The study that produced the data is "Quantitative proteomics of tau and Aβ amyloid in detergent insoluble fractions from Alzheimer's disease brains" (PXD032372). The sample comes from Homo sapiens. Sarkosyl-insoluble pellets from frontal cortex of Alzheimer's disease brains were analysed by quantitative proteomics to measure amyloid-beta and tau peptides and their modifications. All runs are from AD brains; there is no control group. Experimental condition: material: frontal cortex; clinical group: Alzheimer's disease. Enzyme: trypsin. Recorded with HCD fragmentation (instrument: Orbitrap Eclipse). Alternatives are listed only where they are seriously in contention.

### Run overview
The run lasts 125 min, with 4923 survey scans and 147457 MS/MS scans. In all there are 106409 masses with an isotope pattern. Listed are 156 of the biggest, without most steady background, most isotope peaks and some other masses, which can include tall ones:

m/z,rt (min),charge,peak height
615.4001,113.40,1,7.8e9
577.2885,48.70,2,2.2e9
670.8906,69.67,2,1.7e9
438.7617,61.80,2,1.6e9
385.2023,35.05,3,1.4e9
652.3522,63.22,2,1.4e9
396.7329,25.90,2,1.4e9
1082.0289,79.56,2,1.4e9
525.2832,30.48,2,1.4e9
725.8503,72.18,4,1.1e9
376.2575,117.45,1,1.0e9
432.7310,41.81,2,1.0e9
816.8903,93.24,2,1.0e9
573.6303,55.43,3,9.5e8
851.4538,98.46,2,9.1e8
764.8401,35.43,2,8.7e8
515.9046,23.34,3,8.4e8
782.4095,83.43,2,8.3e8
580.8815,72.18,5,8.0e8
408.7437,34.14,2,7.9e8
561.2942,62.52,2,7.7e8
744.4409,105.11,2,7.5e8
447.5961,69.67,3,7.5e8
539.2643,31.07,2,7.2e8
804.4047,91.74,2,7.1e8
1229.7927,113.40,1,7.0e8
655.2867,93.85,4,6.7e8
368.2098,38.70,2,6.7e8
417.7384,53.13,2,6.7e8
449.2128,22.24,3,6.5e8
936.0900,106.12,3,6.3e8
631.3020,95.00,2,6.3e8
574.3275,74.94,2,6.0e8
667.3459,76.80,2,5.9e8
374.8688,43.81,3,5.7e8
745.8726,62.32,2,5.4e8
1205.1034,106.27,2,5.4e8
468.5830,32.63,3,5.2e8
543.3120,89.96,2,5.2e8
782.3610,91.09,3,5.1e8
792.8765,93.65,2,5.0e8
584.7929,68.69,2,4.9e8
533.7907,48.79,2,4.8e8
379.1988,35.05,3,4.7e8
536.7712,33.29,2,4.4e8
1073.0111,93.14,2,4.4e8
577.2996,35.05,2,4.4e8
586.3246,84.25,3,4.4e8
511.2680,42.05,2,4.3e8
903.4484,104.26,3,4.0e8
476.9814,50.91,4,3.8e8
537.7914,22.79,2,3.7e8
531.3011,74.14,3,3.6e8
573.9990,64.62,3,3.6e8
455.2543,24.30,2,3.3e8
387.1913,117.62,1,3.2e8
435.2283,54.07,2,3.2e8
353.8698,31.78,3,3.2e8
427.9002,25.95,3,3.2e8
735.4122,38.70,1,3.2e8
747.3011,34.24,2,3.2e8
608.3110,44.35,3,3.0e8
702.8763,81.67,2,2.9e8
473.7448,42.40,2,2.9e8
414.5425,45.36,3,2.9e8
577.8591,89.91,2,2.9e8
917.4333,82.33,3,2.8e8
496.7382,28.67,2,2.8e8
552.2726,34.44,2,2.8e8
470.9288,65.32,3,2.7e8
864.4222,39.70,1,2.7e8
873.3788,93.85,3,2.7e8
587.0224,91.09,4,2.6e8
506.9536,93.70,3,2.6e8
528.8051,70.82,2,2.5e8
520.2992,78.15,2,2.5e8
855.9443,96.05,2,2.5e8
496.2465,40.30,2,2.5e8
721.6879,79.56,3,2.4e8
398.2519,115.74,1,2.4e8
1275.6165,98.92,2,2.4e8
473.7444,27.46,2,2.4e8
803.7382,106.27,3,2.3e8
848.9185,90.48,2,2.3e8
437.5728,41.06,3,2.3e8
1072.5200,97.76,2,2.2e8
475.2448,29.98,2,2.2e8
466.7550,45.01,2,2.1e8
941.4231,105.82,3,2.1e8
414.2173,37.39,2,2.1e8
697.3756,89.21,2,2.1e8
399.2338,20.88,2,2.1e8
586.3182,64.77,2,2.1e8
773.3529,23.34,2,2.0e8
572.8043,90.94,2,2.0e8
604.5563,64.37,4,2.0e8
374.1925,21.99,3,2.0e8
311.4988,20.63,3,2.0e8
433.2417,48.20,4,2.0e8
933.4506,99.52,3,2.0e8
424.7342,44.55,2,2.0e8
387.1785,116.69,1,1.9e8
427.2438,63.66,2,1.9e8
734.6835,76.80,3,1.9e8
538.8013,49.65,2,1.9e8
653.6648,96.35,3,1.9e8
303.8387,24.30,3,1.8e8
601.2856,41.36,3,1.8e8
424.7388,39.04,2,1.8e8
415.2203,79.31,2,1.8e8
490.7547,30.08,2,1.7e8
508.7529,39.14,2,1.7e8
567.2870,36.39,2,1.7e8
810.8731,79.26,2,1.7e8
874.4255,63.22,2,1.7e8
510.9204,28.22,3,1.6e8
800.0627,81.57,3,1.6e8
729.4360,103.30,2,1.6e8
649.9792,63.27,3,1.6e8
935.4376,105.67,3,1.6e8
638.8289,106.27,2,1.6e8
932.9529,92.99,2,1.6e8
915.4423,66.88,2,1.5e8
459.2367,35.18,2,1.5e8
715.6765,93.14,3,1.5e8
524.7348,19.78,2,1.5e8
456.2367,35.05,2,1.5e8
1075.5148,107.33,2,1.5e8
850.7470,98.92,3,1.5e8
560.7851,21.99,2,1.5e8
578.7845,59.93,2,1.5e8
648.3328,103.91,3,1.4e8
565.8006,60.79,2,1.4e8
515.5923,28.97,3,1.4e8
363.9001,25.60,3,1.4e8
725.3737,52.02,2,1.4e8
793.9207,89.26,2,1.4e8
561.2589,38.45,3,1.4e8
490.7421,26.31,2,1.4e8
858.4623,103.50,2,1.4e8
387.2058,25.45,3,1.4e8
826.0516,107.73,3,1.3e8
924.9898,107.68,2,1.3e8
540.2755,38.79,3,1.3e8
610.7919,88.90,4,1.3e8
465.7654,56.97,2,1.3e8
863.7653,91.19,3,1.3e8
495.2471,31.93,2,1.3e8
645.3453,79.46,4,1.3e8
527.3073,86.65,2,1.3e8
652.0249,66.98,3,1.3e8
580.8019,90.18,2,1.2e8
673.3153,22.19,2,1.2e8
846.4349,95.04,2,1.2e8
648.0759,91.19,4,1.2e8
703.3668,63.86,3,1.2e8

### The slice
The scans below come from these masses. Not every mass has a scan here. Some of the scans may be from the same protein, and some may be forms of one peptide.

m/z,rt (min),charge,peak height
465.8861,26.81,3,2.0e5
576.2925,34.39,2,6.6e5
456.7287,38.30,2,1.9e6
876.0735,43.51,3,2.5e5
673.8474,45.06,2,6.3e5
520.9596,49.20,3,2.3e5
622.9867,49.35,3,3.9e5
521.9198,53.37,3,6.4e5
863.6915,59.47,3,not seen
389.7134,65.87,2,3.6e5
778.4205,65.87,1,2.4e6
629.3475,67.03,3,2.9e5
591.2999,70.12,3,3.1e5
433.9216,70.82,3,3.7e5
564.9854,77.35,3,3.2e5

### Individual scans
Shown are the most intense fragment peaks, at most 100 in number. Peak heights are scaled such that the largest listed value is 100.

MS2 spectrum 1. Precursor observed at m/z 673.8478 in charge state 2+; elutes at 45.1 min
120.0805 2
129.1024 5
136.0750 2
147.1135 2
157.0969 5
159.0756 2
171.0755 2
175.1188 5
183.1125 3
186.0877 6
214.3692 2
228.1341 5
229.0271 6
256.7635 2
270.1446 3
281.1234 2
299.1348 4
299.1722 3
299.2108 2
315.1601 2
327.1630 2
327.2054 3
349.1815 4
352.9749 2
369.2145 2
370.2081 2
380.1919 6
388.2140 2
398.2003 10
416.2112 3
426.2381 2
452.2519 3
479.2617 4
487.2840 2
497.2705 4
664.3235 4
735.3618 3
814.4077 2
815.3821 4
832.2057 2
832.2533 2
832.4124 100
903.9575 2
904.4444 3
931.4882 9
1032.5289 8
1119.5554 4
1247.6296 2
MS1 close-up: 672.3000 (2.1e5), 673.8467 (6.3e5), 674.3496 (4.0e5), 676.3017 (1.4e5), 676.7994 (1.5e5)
Peak labels:
832.4124	y8
398.2003	b5-H2O
931.4882	y9
1032.5289	y10
228.1341	b3
175.1188	y1
129.1024	a2
157.0969	b2
815.3821	y8-NH3
1119.5554	y11
497.2705	b6-H2O
349.1815	y3
664.3235	y6
416.2112	b5
735.3618	y7
814.4077	y8-H2O
159.0756	AS internal
1247.6296	y13
369.2145	TVPA internal
Shortlist:
- VGASTVPASLDSSR | confident, 99%
From: Synapse differentiation-inducing gene protein 1 (SYNDIG1, Q9H7V2)

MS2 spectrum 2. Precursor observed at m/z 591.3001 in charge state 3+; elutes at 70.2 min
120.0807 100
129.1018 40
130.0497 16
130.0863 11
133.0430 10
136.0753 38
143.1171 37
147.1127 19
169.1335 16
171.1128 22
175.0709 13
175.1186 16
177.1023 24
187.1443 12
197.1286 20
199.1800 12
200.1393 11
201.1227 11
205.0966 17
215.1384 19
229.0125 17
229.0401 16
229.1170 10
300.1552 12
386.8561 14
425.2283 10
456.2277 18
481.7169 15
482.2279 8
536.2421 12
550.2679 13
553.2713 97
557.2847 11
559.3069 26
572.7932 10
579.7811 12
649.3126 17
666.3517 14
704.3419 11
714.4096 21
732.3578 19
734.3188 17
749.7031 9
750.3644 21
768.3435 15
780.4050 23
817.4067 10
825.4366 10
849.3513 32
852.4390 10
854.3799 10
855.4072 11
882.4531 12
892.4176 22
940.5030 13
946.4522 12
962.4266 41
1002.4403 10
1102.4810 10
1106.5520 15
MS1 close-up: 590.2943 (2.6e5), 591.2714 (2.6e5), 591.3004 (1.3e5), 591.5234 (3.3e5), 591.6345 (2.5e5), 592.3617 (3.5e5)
Peak labels:
553.2713	y5
136.0753	Imm-Y
780.4050	y7
892.4176	y8-NH3
750.3644	b6
732.3578	b6-H2O
649.3126	b5
175.1186	y1
1106.5520	b9
666.3517	y6
536.2421	b4
Shortlist:
- KDEYITIENLGASYR | confident, 99%
From: E3 ubiquitin-protein ligase DZIP3 (DZIP3, Q86Y13)
Likely co-fragmented peptide: DSFDDRGPSLNPVLDYDHGSR [z=4] - y4 456.2277, y6 734.3188, y7 849.3513, y8 962.4266

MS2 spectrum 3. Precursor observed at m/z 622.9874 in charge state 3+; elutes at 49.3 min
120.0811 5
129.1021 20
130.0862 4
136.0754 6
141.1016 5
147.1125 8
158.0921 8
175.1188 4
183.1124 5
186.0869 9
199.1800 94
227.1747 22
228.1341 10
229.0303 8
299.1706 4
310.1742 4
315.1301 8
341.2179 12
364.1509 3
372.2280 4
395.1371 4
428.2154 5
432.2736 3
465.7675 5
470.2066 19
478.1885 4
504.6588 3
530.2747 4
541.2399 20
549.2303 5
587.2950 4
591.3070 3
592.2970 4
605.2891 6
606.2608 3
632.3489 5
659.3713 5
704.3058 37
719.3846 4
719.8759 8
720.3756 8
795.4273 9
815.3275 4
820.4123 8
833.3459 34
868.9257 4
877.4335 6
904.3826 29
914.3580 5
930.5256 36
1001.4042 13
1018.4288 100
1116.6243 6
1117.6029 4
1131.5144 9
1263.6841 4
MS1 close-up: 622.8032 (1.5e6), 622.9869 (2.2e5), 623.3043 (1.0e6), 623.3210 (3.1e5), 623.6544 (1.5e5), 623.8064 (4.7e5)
Peak labels:
930.5256	y8
129.1021	y1-H2O
228.1341	b2
147.1125	y1
820.4123	y15^2
877.4335	y16^2
1116.6243	y10
465.7675	y8^2
120.0811	Imm-F
632.3489	y11^2
592.2970	y5
1263.6841	y11
130.0862	y1-NH3
719.3846	y13^2
868.9257	y16-NH3^2
Shortlist:
- INSDSSFSVPIKQESTK | confident, 99%
From: Mineralocorticoid receptor (NR3C2, P08235)
Likely co-fragmented peptide: LINAEYAC(+57.02)YK [z=2] - b2 227.1747, y2 310.1742, b3 341.2179, y3 470.2066, y4 541.2399, y5 704.3058, y6 833.3459, y7 904.3826, y8 1018.4288, y9 1131.5144

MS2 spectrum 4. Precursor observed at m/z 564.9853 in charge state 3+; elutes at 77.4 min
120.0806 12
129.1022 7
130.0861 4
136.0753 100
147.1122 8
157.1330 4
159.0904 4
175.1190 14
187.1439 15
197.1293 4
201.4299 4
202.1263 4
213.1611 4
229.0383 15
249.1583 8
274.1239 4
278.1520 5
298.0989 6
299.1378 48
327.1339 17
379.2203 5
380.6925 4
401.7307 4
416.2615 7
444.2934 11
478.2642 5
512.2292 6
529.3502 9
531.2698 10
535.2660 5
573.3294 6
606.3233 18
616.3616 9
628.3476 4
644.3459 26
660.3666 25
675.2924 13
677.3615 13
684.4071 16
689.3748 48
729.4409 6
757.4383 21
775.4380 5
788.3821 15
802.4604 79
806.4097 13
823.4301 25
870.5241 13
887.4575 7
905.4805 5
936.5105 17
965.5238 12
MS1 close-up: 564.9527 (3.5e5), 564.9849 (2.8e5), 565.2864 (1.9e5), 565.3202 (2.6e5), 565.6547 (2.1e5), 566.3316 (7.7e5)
Peak labels:
136.0753	Imm-Y
644.3459	b5
660.3666	y6
823.4301	y7
757.4383	b6
936.5105	y8
175.1190	y1
870.5241	b7
806.4097	y7-NH3
444.2934	y4
531.2698	b4
729.4409	a6
573.3294	y5
379.2203	b6^2
Shortlist:
- YRPNIILYSEGVLR | confident, 99%
From: Synapse differentiation-inducing gene protein 1 (SYNDIG1, Q9H7V2)
Likely co-fragmented peptide: TIC(+57.02)HYIVEAGASLMK [z=3] - y1 147.1122, y2 278.1520, b4 512.2292, y6 606.3233, b5 675.2924, y7 677.3615, y9 905.4805

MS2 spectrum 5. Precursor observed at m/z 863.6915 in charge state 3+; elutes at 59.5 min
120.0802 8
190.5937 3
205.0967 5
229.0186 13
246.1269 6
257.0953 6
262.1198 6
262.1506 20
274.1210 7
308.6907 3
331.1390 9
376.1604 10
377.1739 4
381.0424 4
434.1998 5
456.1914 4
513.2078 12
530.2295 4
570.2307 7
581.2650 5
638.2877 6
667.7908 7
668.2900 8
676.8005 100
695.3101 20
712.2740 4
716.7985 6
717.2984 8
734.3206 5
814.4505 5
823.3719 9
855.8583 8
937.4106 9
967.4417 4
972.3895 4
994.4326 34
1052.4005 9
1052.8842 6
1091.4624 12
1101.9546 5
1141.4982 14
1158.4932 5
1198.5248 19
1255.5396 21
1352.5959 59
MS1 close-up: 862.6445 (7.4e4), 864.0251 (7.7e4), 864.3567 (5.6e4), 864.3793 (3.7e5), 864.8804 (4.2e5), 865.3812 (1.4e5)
Peak labels:
376.1604	y3-H2O
1052.4005	y19^2
274.1210	b2
246.1269	a2
1158.4932	y21^2
1101.9546	y20^2
712.2740	y6
967.4417	y9
972.3895	y18^2
Shortlist:
- IC(+57.02)LVC(+57.02)GDEASGC(+57.02)HYGVVTC(+57.02)GSC(+57.02)K | probable, 90%
From: Mineralocorticoid receptor (NR3C2, P08235)

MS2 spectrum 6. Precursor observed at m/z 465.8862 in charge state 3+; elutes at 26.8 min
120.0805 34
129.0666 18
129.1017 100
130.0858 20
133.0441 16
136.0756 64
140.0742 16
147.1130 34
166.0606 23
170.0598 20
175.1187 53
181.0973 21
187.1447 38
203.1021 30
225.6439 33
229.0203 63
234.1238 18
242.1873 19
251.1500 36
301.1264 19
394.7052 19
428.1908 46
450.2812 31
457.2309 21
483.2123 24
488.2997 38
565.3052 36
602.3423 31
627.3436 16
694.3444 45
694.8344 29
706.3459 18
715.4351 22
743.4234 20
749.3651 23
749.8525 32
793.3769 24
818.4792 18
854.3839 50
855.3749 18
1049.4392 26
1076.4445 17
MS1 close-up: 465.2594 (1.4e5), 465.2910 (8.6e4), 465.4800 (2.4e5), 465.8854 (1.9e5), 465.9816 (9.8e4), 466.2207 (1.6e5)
Peak labels:
136.0756	Imm-Y
175.1187	y1
854.3839	y6
428.1908	y9^3
694.3444	y5
565.3052	y4
251.1500	b2
120.0805	Imm-F
225.6439	y3^2
450.2812	y3
483.2123	y7-NH3^2
133.0441	Imm-C(cam)
Shortlist:
- LHYQC(+57.02)EDFKR | confident, 99%
From: E3 ubiquitin-protein ligase DZIP3 (DZIP3, Q86Y13)

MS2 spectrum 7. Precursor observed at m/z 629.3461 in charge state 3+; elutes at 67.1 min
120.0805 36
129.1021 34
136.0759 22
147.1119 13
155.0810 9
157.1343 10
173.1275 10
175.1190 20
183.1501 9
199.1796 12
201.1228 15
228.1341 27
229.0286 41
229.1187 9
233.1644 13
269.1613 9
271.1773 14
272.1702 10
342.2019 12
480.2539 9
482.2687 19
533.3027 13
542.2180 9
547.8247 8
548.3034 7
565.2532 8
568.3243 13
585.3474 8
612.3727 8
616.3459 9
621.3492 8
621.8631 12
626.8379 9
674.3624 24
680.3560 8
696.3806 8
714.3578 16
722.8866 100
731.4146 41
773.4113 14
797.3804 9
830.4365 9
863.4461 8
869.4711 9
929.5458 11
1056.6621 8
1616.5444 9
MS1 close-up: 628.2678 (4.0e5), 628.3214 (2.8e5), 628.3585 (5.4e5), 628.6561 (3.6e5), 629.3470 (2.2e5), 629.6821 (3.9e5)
Peak labels:
722.8866	y14^2
731.4146	y7
228.1341	b3
674.3624	y13^2
175.1190	y1
773.4113	y15^2
568.3243	y11^2
272.1702	y2
626.8379	b13^2
269.1613	y5^2
Shortlist:
- AGVLTPPDLGPHPPPPAPR | confident, 99%
From: Protein capicua homolog (CIC, Q96RK0)

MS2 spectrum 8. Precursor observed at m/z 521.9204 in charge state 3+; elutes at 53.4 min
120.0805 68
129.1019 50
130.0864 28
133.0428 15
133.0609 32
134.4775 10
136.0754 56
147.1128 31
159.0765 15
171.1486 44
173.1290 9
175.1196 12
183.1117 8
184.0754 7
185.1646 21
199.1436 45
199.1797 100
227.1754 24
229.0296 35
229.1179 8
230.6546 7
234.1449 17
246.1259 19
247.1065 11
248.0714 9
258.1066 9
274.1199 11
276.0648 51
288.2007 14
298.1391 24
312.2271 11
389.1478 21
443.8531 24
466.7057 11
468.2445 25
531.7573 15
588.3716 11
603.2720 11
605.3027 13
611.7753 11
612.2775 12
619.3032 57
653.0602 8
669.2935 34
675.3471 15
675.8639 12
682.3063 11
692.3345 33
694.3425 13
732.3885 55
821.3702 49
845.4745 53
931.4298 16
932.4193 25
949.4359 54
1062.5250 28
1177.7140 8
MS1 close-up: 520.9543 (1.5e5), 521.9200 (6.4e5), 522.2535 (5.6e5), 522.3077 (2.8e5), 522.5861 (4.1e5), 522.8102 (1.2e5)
Peak labels:
199.1797	a2
120.0805	Imm-F
949.4359	y8
276.0648	DC(+57.02) internal
129.1019	y1-H2O
821.3702	y7
669.2935	y11^2
692.3345	y6
147.1128	y1
1062.5250	y9
130.0864	y1-NH3
468.2445	y4
932.4193	y8-NH3
227.1754	b2
389.1478	LDC(+57.02) internal
246.1259	C(+57.02)L-CO internal
234.1449	y2
931.4298	y8-H2O
133.0428	Imm-C(cam)
531.7573	y9^2
605.3027	y5
612.2775	y10^2 isotope
603.2720	y10-NH3^2
466.7057	y8-NH3^2
274.1199	C(+57.02)L internal
611.7753	y10^2
248.0714	DC(+57.02)-CO internal
258.1066	QE internal
229.1179	LD internal
Shortlist:
- LLDC(+57.02)LQESHSFSK | confident, 99%
From: Brefeldin A-inhibited guanine nucleotide-exchange protein 2 (ARFGEF2, Q9Y6D5)
Likely co-fragmented peptide: VVLIGDSGVGK [z=2] - b2 199.1436, b3 312.2271, y7 619.3032, y8 732.3885, y9 845.4745

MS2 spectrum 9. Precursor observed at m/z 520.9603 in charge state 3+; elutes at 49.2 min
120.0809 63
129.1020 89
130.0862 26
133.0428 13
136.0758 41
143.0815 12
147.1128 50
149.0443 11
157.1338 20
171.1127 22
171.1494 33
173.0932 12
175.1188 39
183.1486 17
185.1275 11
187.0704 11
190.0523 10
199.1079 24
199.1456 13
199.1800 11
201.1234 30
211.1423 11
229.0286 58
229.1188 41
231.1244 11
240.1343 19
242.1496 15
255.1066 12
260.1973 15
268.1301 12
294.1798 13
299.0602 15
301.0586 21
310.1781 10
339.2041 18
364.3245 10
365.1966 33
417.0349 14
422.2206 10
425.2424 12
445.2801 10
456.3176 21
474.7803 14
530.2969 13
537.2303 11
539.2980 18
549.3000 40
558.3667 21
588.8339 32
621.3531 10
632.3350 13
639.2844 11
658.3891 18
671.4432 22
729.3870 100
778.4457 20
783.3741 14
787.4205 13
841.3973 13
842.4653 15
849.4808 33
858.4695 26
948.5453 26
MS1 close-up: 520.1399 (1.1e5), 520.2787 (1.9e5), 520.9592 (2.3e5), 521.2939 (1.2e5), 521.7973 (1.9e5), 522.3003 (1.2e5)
Peak labels:
129.1020	y1-H2O
147.1128	y1
136.0758	Imm-Y
549.3000	y5
849.4808	y8
588.8339	y11^2
130.0862	y1-NH3
948.5453	y9
778.4457	y7
240.1343	PAA internal
539.2980	y10^2
339.2041	y6^2
474.7803	y9^2
530.2969	y10-H2O^2
425.2424	y8^2
268.1301	b3-H2O
187.0704	b2
310.1781	y2
Shortlist:
- EGVVVEVATKPAAYK | confident, 99%
From: Protein capicua homolog (CIC, Q96RK0)

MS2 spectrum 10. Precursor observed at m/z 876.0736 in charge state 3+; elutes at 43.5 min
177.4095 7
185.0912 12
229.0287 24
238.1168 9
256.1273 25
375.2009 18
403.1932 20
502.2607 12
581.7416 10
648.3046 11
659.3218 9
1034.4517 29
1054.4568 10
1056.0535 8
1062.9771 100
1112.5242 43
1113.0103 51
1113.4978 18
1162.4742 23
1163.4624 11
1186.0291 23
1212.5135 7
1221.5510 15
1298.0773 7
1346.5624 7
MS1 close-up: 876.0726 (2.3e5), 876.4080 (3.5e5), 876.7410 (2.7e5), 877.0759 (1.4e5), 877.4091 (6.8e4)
Peak labels:
1062.9771	y21^2
1034.4517	y20^2
256.1273	b3
1186.0291	y23^2
1162.4742	y11
403.1932	b4
375.2009	a4
1221.5510	y24^2
185.0912	b2
502.2607	b5
648.3046	y7
581.7416	y11^2
1054.4568	y21-NH3^2
238.1168	b3-H2O
1346.5624	y13
Shortlist:
- SPAFVGPGRPGEQPSPC(+57.02)QEGSQGGSR | probable, 90%
From: Protein capicua homolog (CIC, Q96RK0)

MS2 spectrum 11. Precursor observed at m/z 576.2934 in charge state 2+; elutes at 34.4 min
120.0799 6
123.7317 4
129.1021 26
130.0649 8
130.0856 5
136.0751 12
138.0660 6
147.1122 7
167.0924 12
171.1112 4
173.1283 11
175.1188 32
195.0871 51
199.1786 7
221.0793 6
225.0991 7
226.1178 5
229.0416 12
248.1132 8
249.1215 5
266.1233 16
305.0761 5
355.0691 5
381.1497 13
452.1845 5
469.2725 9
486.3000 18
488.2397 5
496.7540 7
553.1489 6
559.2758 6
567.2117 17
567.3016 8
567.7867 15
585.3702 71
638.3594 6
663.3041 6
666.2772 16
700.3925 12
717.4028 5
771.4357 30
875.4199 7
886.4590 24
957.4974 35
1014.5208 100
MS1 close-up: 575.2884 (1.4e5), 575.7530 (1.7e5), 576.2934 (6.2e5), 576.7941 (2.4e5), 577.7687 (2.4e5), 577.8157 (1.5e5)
Peak labels:
1014.5208	y10
585.3702	y5
195.0871	b2
957.4974	y9
175.1188	y1
771.4357	y7
886.4590	y8
486.3000	y4
567.2117	b6
666.2772	b7
266.1233	b3
567.7867	prec-NH3^2
381.1497	b4
167.0924	a2
700.3925	y6
469.2725	y4-NH3
248.1132	b3-H2O
452.1845	b5
Shortlist:
- HGADADVPTLR | confident, 99%
From: Isoform 2 of CUGBP Elav-like family member 5 (CELF5, Q8N6W0-2)

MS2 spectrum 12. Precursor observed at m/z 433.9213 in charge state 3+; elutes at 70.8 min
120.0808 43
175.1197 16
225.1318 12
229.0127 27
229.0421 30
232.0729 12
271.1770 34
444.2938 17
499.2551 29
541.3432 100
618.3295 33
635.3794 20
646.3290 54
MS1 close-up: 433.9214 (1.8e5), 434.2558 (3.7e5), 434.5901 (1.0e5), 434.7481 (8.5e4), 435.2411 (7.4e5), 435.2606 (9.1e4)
Peak labels:
541.3432	y5
646.3290	b6
120.0808	Imm-F
271.1770	y5^2
499.2551	b5
444.2938	y4
175.1197	y1
Shortlist:
- RGDGLFLPAVVR | probable, 90%
From: Protein capicua homolog (CIC, Q96RK0)

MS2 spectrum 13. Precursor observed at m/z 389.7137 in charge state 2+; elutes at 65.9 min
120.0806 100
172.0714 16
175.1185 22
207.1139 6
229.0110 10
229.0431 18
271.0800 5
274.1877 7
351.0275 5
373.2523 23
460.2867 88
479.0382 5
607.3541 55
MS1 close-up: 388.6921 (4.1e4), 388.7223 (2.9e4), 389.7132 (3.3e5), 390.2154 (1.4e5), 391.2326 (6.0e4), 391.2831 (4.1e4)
Peak labels:
120.0806	Imm-F
607.3541	y5
175.1185	y1
172.0714	b2
274.1877	y2
Shortlist:
- NGSVFVR | probable, 95%
From: ATP-dependent RNA helicase DHX30 (DHX30, Q7L2E3) (or a close relative)

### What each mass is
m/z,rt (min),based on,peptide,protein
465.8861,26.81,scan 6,LHYQC(+57.02)EDFKR,DZIP3
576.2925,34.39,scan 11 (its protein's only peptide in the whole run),HGADADVPTLR,CELF5 (rests on one peptide)
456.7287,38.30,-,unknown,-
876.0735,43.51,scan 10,SPAFVGPGRPGEQPSPC(+57.02)QEGSQGGSR,CIC
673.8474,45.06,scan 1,VGASTVPASLDSSR,SYNDIG1
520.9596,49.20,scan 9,EGVVVEVATKPAAYK,CIC
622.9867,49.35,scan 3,INSDSSFSVPIKQESTK,NR3C2
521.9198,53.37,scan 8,LLDC(+57.02)LQESHSFSK,ARFGEF2
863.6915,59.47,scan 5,IC(+57.02)LVC(+57.02)GDEASGC(+57.02)HYGVVTC(+57.02)GSC(+57.02)K,NR3C2
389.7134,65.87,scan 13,NGSVFVR,DHX30 (or a close relative)
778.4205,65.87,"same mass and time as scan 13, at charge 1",NGSVFVR,DHX30 (or a close relative)
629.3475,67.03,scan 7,AGVLTPPDLGPHPPPPAPR,CIC
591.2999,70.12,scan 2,KDEYITIENLGASYR,DZIP3
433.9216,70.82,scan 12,RGDGLFLPAVVR,CIC
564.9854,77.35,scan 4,YRPNIILYSEGVLR,SYNDIG1

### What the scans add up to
- Scans 1 and 4: 2 peptides of Synapse differentiation-inducing gene protein 1 (SYNDIG1, Q9H7V2). These scans cover residues 53-66 and 87-100 of its 258 residues.
- Scans 2 and 6: 2 peptides of E3 ubiquitin-protein ligase DZIP3 (DZIP3, Q86Y13). These scans cover residues 343-357 and 760-769 of its 1208 residues.
- Scans 3 and 5: 2 peptides of Mineralocorticoid receptor (NR3C2, P08235). These scans cover residues 417-433 and 602-624 of its 984 residues.
- Scans 7, 9, 10 and 12: 4 peptides of Protein capicua homolog (CIC, Q96RK0). These scans cover residues 211-222, 283-297, 428-453 and 670-688 of its 2517 residues.